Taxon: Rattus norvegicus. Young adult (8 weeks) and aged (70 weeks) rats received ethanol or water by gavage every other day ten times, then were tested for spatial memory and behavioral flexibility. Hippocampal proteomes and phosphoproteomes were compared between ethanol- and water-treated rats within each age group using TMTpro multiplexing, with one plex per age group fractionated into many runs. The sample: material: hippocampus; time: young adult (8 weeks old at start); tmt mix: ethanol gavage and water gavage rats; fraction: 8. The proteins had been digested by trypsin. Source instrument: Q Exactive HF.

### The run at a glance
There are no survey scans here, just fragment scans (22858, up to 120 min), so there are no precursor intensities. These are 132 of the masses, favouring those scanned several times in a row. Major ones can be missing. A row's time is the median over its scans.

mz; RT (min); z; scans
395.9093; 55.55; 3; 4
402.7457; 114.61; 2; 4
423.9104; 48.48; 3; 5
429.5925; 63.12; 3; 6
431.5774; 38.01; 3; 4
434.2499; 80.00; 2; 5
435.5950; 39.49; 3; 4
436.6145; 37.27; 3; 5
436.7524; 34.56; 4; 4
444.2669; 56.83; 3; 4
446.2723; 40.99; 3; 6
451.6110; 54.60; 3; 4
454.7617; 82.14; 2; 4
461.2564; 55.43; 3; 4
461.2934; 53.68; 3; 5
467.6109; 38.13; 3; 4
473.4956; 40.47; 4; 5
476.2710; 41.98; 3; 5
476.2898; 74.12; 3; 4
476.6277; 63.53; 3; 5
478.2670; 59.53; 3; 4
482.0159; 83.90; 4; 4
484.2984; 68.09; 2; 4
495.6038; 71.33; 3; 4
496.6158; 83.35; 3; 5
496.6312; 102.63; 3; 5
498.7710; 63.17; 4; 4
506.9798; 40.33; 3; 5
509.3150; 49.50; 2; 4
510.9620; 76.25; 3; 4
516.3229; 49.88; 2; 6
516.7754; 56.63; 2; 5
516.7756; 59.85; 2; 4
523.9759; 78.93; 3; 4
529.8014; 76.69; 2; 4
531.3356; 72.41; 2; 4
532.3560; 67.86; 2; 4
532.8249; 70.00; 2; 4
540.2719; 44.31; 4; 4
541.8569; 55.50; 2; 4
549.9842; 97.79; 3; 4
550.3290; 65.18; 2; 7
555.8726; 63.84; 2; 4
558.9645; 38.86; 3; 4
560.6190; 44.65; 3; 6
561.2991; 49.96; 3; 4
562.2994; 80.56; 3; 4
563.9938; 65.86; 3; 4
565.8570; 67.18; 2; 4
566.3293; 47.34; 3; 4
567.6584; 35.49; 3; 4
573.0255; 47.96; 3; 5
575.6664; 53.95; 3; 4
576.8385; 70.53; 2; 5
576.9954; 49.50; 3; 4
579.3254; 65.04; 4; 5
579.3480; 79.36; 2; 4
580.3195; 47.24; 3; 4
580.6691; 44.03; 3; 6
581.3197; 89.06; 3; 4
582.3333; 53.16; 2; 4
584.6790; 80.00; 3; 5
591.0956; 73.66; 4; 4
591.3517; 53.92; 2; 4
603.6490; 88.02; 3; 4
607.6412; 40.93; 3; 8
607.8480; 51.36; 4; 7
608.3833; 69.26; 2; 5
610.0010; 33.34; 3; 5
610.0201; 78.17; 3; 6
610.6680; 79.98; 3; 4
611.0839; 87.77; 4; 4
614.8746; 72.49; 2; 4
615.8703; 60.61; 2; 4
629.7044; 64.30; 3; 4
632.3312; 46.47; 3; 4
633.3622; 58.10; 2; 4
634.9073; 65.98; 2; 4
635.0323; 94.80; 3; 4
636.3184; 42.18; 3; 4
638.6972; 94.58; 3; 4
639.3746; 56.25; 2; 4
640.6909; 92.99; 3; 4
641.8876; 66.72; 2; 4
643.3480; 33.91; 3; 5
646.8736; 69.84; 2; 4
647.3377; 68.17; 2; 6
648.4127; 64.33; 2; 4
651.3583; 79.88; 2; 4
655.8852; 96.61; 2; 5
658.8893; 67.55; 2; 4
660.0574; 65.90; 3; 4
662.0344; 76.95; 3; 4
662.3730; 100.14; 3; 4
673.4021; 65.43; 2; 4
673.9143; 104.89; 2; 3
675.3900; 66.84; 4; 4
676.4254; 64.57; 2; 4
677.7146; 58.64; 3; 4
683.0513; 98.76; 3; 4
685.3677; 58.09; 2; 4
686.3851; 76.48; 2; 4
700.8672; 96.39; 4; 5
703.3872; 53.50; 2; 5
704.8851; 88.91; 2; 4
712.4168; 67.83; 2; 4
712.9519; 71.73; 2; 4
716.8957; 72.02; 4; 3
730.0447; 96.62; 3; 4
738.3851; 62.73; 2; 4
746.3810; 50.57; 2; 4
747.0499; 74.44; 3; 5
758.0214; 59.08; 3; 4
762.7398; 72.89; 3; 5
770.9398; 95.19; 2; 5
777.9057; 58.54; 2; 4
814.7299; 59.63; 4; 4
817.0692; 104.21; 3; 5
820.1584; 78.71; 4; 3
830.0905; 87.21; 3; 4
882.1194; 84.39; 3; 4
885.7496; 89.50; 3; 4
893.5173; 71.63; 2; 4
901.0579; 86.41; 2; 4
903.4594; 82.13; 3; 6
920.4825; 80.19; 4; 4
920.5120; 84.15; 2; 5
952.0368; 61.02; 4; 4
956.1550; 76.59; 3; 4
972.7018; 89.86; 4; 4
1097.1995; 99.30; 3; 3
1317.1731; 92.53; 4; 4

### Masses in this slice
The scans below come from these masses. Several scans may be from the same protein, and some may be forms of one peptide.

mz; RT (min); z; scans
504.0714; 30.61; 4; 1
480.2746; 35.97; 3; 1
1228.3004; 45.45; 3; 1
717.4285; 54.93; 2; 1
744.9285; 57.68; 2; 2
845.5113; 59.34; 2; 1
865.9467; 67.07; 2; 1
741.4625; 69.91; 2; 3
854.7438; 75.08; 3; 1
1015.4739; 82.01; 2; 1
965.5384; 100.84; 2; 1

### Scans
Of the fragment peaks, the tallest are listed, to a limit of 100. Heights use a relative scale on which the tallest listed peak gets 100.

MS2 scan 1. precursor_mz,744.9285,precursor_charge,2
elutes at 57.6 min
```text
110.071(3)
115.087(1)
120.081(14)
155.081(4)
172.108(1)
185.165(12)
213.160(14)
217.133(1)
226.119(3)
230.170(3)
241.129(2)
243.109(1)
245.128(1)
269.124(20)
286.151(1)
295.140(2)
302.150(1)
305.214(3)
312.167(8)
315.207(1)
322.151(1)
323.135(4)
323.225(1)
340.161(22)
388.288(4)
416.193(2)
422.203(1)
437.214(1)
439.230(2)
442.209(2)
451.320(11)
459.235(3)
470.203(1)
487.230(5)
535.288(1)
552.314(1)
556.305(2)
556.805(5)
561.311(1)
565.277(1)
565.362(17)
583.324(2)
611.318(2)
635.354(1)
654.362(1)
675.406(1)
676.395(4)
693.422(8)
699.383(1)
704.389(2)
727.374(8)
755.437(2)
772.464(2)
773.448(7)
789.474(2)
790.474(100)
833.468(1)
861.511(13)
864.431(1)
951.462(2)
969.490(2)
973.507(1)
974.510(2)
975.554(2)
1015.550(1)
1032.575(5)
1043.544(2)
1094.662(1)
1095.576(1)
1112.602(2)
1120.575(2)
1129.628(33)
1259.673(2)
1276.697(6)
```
Ions assigned: 451.320: y1, 565.362: y2, 693.422: y3, 790.474: y4, 861.511: y5, 975.554: y6, 1032.575: y7, 1129.628: y8, 1276.697: y9, 213.160: b2, 699.383: b7, 676.395: y3-NH3, 772.464: y4-H2O, 773.448: y4-NH3, 1015.550: y7-NH3, 1112.602: y8-NH3, 556.805: y8-NH3++, 1259.673: y9-NH3, 611.318: b6-NH3, 185.165: a2, 155.081: int PG, 217.133: int FP-CO, 226.119: int PQ, 243.109: int QN, 245.128: int FP, 269.124: int PGN, 302.150: int FPG, 340.161: int PQN, 416.193: int FPGN, 437.214: int PGNAP, 565.277: int PGNAPQ, 120.081: F immonium, 305.214: tag ion
Candidate peptides:
- VLFPGNAPQNK[TMTpro]: 99%
Protein: Microtubule-associated protein 1A (Map1a, P34926)

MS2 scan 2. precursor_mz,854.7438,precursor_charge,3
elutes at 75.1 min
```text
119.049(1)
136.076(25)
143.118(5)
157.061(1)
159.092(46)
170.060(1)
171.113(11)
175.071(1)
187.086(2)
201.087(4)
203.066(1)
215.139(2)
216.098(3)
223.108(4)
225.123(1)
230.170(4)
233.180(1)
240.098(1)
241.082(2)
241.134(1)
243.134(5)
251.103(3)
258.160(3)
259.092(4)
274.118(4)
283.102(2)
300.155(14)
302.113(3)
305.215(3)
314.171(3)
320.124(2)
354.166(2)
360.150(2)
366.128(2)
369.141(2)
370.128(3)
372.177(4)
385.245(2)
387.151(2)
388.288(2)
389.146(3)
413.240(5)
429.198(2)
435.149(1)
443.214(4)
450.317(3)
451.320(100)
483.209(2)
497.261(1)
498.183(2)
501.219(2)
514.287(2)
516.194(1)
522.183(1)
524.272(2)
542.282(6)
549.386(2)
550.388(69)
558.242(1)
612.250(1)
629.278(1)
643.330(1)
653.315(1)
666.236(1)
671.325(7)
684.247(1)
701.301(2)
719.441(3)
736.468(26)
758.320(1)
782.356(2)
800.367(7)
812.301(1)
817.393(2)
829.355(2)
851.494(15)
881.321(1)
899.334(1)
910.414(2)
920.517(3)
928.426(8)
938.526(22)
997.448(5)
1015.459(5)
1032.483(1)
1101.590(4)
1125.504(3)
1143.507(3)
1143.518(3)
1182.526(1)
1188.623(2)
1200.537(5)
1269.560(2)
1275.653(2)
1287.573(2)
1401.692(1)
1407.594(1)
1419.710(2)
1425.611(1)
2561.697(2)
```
Ions assigned: 451.320: y1, 550.388: y2, 736.468: y3, 851.494: y4, 938.526: y5, 1101.590: y6, 1188.623: y7, 1275.653: y8, 1419.710: y10, 171.113: b2, 300.155: b3, 413.240: b4, 542.282: b5, 671.325: b6, 800.367: b7, 928.426: b8, 1015.459: b9, 1143.518: b10, 1200.537: b11, 1287.573: b12, 719.441: y3-NH3, 920.517: y5-H2O, 1401.692: y10-H2O, 524.272: b5-H2O, 653.315: b6-H2O, 782.356: b7-H2O, 910.414: b8-H2O, 997.448: b9-H2O, 1125.504: b10-H2O, 1182.526: b11-H2O, 1269.560: b12-H2O, 143.118: a2, 385.245: a4, 514.287: a5, 643.330: a6, 157.061: int SS-H2O, 175.071: int SS, 201.087: int AE, 203.066: int SD, 215.139: int EL-CO, 216.098: int QS, 223.108: int SY-CO, 225.123: int EL-H2O, 241.082: int EE-H2O, 243.134: int EL, 251.103: int SY, 259.092: int EE, 274.118: int DW-CO, 302.113: int DW, 314.171: int AEL, 354.166: int ELE-H2O, 360.150: int SQGS, 366.128: int YSD, 369.141: int EEQ-H2O, 372.177: int ELE, 387.151: int EEQ, 389.146: int SDW, 443.214: int AELE, 501.219: int ELEE, 516.194: int EEEQ, 136.076: Y immonium, 159.092: W immonium, 305.215: tag ion
Candidate peptides:
- VAELEEEQSQGSSSYSDWVK[TMTpro]: 99%
Protein: Microtubule-associated protein 1A (Map1a, P34926)

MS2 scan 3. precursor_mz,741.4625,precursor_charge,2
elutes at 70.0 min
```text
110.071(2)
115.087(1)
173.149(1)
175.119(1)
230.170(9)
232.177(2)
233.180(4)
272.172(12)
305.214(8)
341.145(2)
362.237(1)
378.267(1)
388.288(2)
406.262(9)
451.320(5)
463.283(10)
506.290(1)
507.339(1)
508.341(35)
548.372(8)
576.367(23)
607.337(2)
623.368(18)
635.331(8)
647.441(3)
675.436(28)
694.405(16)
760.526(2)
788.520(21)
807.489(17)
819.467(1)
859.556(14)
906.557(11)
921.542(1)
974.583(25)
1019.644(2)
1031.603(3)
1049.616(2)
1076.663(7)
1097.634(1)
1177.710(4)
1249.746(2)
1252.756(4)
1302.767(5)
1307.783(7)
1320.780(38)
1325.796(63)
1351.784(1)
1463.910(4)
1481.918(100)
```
Ions assigned: 451.320: y1, 508.341: y2, 623.368: y3, 694.405: y4, 807.489: y5, 906.557: y6, 1019.644: y7, 1076.663: y8, 406.262: b1, 463.283: b2, 576.367: b3, 675.436: b4, 788.520: b5, 859.556: b6, 974.583: b7, 1031.603: b8, 378.267: a1, 548.372: a3, 647.441: a4, 760.526: a5, 1481.918: precursor, 305.214: tag ion
Candidate peptides:
- [TMTpro]-TGIVLAN[Deamidated]GK[TMTpro]: 99%
Protein: Microtubule-associated protein 1A (Map1a, P34926)

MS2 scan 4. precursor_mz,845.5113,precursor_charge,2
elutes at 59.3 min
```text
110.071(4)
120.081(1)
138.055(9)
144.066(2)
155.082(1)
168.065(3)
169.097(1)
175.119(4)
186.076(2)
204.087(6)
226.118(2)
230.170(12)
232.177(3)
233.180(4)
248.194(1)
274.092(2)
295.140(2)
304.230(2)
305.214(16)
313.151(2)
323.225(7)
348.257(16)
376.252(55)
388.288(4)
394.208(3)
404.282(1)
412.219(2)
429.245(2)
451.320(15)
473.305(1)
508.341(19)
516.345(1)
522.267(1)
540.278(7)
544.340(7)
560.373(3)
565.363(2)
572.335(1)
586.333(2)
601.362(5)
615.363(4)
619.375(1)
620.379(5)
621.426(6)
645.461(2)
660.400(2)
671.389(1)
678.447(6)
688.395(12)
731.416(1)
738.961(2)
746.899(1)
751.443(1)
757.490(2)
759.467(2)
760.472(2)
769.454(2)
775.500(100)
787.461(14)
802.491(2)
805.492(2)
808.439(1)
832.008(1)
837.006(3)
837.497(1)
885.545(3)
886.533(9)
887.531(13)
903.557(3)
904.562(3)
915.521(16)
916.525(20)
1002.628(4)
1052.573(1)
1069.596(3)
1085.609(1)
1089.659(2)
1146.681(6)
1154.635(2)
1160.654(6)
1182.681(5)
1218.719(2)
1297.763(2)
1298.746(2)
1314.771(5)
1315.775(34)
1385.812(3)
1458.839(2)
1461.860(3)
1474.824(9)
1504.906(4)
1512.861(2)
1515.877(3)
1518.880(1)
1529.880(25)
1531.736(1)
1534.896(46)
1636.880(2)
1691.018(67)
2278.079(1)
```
Ions assigned: 451.320: y1, 508.341: y2, 621.426: y3, 678.447: y4, 775.500: y5, 903.557: y6, 1002.628: y7, 1089.659: y8, 1146.681: y9, 1314.771: y11, 376.252: b1, 473.305: b2, 544.340: b3, 601.362: b4, 688.395: b5, 787.461: b6, 915.521: b7, 1069.596: b9, 1182.681: b10, 886.533: y6-NH3, 769.454: b6-H2O, 1052.573: b9-NH3, 348.257: a1, 516.345: a3, 660.400: a5, 759.467: a6, 887.531: a7, 837.006: precursor-NH3++, 155.082: int PG, 169.097: int PA, 226.118: int QP, 313.151: int PAGS, 412.219: int SVQP, 540.278: int PAGSVQ, 305.214: tag ion, 904.562: y6 isotope
Candidate peptides:
- [TMTpro]-APAGSVQPGLGK[TMTpro]: 99%
Protein: Centrosomal protein 170B (Cep170b, D4A1G8)

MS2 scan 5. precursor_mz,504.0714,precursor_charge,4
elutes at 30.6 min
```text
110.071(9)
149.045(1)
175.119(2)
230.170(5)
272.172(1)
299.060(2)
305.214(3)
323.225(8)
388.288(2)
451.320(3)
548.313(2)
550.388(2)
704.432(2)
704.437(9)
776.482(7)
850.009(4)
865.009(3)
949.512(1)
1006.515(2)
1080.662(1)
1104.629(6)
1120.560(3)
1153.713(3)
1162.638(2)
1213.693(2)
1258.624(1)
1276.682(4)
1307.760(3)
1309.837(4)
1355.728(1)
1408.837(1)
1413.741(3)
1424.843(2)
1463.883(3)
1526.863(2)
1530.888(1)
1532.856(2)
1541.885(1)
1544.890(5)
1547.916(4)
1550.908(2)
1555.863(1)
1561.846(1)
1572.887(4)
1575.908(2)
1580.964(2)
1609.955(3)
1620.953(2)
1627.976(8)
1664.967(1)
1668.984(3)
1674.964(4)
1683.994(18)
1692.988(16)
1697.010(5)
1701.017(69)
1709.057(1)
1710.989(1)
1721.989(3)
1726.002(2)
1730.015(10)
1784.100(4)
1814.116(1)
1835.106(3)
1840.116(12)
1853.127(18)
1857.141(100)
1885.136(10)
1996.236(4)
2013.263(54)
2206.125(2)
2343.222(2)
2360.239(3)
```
Ions assigned: 451.320: y1, 550.388: y2, 776.482: y4, 1309.837: y6, 704.437: b3, 1463.883: b7, 2013.263: precursor, 305.214: tag ion
Candidate peptides:
- RK[TMTpro]DTK[TMTpro]PEVK[TMTpro]: 80%
Protein: Microtubule-associated protein 1A (Map1a, P34926), if the peptide is right

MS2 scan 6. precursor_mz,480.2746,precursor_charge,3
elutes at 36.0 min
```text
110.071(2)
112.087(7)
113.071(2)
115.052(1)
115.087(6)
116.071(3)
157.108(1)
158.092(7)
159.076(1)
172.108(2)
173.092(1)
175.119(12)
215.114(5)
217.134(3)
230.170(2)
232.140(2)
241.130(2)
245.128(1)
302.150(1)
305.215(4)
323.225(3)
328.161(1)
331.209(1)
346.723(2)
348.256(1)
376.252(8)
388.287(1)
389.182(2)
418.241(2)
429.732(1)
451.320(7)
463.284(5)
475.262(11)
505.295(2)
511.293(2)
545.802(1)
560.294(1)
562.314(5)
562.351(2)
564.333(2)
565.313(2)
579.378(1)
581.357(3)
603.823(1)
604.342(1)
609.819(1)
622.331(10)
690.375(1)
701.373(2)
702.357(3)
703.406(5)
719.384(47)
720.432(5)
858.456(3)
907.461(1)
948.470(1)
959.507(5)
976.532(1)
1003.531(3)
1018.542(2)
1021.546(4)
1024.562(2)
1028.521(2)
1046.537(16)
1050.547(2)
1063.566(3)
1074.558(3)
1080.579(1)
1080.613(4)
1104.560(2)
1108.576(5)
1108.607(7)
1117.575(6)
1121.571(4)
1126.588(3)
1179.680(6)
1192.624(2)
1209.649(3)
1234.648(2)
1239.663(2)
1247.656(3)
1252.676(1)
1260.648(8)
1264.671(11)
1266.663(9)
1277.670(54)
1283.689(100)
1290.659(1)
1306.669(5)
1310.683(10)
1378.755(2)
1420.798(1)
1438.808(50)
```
Ions assigned: 175.119: y1, 232.140: y2, 331.209: y3, 418.241: y4, 475.262: y5, 622.331: y6, 719.384: y7, 976.532: y9, 1063.566: y10, 376.252: b1, 463.284: b2, 564.333: b3, 720.432: b4, 511.293: b7++, 1108.607: b8, 604.342: b9++, 157.108: y1-H2O, 158.092: y1-NH3, 215.114: y2-NH3, 701.373: y7-H2O, 702.357: y7-NH3, 858.456: y8-NH3, 429.732: y8-NH3++, 959.507: y9-NH3, 1046.537: y10-NH3, 703.406: b4-NH3, 545.802: b8-H2O++, 348.256: a1, 1080.613: a8, 1438.808: precursor, 302.150: int PFG, 389.182: int PFGS, 112.087: R-NH3 immonium, 305.215: tag ion
Candidate peptides:
- [TMTpro]-ASTRPFGSVGR: 99%
Protein: Centrosomal protein 170B (Cep170b, D4A1G8)

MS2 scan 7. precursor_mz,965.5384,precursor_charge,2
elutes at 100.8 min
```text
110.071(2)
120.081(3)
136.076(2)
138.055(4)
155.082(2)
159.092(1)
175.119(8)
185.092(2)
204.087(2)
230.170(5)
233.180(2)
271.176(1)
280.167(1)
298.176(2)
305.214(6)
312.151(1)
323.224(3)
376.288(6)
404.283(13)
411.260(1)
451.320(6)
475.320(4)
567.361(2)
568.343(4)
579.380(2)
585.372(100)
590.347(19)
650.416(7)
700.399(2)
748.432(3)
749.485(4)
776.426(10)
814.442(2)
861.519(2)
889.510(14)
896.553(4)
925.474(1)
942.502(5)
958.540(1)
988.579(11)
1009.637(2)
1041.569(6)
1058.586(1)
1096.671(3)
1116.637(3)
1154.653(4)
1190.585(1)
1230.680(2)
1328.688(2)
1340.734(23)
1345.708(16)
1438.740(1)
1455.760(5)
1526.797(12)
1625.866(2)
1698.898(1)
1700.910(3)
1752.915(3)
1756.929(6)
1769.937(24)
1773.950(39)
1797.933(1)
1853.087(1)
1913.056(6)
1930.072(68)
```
Ions assigned: 175.119: y1, 585.372: y5, 700.399: y6, 814.442: y7, 942.502: y8, 1041.569: y9, 1154.653: y10, 1340.734: y11, 1455.760: y12, 1526.797: y13, 404.283: b1, 475.320: b2, 590.347: b3, 776.426: b4, 889.510: b5, 988.579: b6, 1116.637: b7, 1230.680: b8, 1345.708: b9, 271.176: y2-NH3, 567.361: y5-H2O, 568.343: y5-NH3, 925.474: y8-NH3, 1438.740: y12-NH3, 1328.688: b9-NH3, 376.288: a1, 748.432: a4, 861.519: a5, 1930.072: precursor, 185.092: int PS, 280.167: int PSL-H2O, 298.176: int PSL, 411.260: int PSLL, 159.092: W immonium, 305.214: tag ion
Candidate peptides:
- [TMTpro]-VADWLVQNDPSLLR: 99%
Protein: Centrosomal protein 170B (Cep170b, D4A1G8)

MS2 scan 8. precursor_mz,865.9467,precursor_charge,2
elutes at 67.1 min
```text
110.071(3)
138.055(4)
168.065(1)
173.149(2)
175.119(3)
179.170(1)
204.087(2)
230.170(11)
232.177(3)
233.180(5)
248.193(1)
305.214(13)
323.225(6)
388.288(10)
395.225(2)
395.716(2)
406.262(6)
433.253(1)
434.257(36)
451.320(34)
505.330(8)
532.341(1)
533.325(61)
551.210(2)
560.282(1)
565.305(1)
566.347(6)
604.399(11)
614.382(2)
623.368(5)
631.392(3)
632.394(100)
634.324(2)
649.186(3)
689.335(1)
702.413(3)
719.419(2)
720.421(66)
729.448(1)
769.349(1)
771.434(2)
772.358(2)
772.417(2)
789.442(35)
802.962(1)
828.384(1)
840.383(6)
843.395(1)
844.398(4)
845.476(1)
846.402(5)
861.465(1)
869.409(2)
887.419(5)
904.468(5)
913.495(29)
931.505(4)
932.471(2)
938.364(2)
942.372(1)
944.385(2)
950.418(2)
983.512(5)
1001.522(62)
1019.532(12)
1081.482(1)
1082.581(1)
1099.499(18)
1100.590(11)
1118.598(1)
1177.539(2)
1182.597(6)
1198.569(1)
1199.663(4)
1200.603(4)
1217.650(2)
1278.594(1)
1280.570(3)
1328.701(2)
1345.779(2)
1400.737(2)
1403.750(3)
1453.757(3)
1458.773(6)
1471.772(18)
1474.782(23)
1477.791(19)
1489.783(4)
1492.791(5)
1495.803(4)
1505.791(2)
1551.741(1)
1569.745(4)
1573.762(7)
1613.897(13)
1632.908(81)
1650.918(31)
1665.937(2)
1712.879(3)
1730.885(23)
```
Ions assigned: 451.320: y1, 566.347: y2, 623.368: y3, 720.421: y4, 887.419: y5, 1099.499: y7, 1198.569: y8, 434.257: b1, 533.325: b2, 632.394: b3, 729.448: b4, 1280.570: b9, 702.413: y4-H2O, 789.442: y5-H3PO4, 869.409: y5-H2O, 395.225: y5-H3PO4++, 904.468: y6-H3PO4, 1001.522: y7-H3PO4, 1081.482: y7-H2O, 1100.590: y8-H3PO4, 1199.663: y9-H3PO4, 614.382: b3-H2O, 913.495: b6-H3PO4, 1182.597: b9-H3PO4, 406.262: a1, 505.330: a2, 604.399: a3, 1730.885: precursor, 649.186: int PDS[Phospho]PGD, 305.214: tag ion
Candidate peptides:
- [TMTpro]-EVVPDS[Phospho]PGDK[TMTpro]: 99%
Protein: Microtubule-associated protein 1A (Map1a, P34926)

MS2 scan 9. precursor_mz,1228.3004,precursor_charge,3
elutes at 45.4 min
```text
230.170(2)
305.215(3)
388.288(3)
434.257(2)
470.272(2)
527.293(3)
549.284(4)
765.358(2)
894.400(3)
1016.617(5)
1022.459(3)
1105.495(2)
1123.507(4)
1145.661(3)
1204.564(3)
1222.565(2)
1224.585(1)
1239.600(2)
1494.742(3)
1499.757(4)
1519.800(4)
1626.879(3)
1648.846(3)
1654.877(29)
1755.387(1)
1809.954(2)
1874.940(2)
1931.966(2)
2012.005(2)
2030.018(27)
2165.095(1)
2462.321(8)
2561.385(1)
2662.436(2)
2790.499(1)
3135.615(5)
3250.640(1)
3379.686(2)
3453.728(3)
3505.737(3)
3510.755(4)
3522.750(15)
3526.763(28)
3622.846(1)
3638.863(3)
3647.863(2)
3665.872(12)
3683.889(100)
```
Ions assigned: 470.272: y4, 527.293: y5, 1016.617: y7, 1145.661: y8, 1519.800: y12, 1648.846: y13, 1874.940: y15, 1931.966: y16, 434.257: b1, 549.284: b2, 765.358: b4, 894.400: b5, 1022.459: b6, 1123.507: b7, 1222.565: b8, 1654.877: b9, 2012.005: y17-NH3, 1105.495: b7-H2O, 1204.564: b8-H2O, 1626.879: a9, 305.215: tag ion
Candidate peptides:
- [TMTpro]-EDSEEQTVK[TMTpro]PGPEEGTSEEGK[TMTpro]GPPTR: 99%
Protein: Microtubule-associated protein 1A (Map1a, P34926)

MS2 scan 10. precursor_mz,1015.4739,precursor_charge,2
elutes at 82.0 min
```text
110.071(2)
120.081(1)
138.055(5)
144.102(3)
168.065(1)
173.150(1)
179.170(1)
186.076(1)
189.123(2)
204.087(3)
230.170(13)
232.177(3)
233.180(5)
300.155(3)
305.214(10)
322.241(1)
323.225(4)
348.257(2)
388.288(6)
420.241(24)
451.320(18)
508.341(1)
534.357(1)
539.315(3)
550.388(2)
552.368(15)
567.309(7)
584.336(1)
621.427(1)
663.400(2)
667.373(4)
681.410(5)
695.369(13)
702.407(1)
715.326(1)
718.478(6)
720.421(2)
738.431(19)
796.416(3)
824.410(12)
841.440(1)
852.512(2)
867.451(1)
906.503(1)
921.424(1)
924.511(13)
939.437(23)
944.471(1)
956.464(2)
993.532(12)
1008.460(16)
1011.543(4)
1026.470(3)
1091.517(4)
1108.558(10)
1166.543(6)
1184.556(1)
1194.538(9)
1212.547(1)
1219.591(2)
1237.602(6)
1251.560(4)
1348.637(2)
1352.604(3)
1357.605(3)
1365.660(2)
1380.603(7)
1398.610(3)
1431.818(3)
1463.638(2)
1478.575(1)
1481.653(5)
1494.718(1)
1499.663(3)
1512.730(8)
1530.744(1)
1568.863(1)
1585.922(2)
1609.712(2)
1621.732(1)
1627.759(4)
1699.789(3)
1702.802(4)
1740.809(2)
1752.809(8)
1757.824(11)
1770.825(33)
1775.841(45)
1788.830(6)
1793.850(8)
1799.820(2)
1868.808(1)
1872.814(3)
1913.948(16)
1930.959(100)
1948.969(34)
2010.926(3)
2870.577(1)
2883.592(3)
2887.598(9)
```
Ions assigned: 451.320: y1, 552.368: y2, 681.410: y3, 738.431: y4, 924.511: y5, 1091.517: y6, 1463.638: y9, 420.241: b1, 567.309: b2, 695.369: b3, 824.410: b4, 939.437: b5, 1478.575: b9, 534.357: y2-H2O, 663.400: y3-H2O, 720.421: y4-H2O, 906.503: y5-H2O, 993.532: y6-H3PO4, 1108.558: y7-H3PO4, 1237.602: y8-H3PO4, 1365.660: y9-H3PO4, 1512.730: y10-H3PO4, 921.424: b5-H2O, 1008.460: b6-H3PO4, 1194.538: b7-H3PO4, 1251.560: b8-H3PO4, 1380.603: b9-H3PO4, 1481.653: b10-H3PO4, 539.315: a2, 667.373: a3, 796.416: a4, 120.081: F immonium, 305.214: tag ion
Candidate peptides:
- [TMTpro]-DFQEDS[Phospho]WGETK[TMTpro]: 99%
Protein: Microtubule-associated protein 1A (Map1a, P34926)

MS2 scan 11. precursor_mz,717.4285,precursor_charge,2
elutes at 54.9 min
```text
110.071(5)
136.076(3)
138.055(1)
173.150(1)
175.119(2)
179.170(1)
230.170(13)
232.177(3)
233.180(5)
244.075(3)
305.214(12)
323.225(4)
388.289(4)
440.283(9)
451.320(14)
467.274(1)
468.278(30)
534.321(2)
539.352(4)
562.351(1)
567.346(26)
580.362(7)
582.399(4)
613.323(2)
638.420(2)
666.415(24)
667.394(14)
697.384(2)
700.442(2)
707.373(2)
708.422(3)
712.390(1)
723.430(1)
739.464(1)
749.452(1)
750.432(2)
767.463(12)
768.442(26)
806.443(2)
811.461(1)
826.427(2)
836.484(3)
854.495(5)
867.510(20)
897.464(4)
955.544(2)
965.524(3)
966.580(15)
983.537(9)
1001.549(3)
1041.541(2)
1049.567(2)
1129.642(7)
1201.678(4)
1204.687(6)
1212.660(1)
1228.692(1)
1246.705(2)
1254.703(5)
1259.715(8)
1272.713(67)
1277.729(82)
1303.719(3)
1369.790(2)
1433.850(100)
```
Ions assigned: 451.320: y1, 580.362: y2, 667.394: y3, 768.442: y4, 867.510: y5, 966.580: y6, 468.278: b1, 567.346: b2, 666.415: b3, 767.463: b4, 854.495: b5, 983.537: b6, 562.351: y2-H2O, 750.432: y4-H2O, 749.452: b4-H2O, 836.484: b5-H2O, 965.524: b6-H2O, 440.283: a1, 539.352: a2, 638.420: a3, 739.464: a4, 955.544: a6, 708.422: precursor-H2O++, 1433.850: precursor, 136.076: Y immonium, 305.214: tag ion
Candidate peptides:
- [TMTpro]-YVVTSEK[TMTpro]: 99%
Protein: Microtubule-associated protein 1A (Map1a, P34926)

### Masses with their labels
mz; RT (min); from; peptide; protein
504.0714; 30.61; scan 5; RK[TMTpro]DTK[TMTpro]PEVK[TMTpro] (uncertain); Map1a, if the peptide is right
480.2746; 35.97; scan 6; [TMTpro]-ASTRPFGSVGR; Cep170b
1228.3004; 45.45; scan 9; [TMTpro]-EDSEEQTVK[TMTpro]PGPEEGTSEEGK[TMTpro]GPPTR; Map1a
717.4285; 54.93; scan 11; [TMTpro]-YVVTSEK[TMTpro]; Map1a
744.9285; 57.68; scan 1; VLFPGNAPQNK[TMTpro]; Map1a
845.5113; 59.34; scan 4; [TMTpro]-APAGSVQPGLGK[TMTpro]; Cep170b
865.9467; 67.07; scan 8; [TMTpro]-EVVPDS[Phospho]PGDK[TMTpro]; Map1a
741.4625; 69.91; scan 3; [TMTpro]-TGIVLAN[Deamidated]GK[TMTpro]; Map1a
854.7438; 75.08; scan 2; VAELEEEQSQGSSSYSDWVK[TMTpro]; Map1a
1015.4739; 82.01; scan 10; [TMTpro]-DFQEDS[Phospho]WGETK[TMTpro]; Map1a
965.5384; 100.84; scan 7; [TMTpro]-VADWLVQNDPSLLR; Cep170b

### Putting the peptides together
- Scans 1, 2, 3, 8, 9, 10 and 11: 7 peptides of Microtubule-associated protein 1A (Map1a, P34926). These scans cover residues 106-125, 227-235, 265-275, 593-602, 942-948, 1017-1027 and 1035-1060 of its 2774 residues. Scan 5 may belong here too.
- Scans 4, 6 and 7: 3 peptides of Centrosomal protein 170B (Cep170b, D4A1G8). These scans cover residues 314-327, 483-493 and 1513-1524 of its 1575 residues.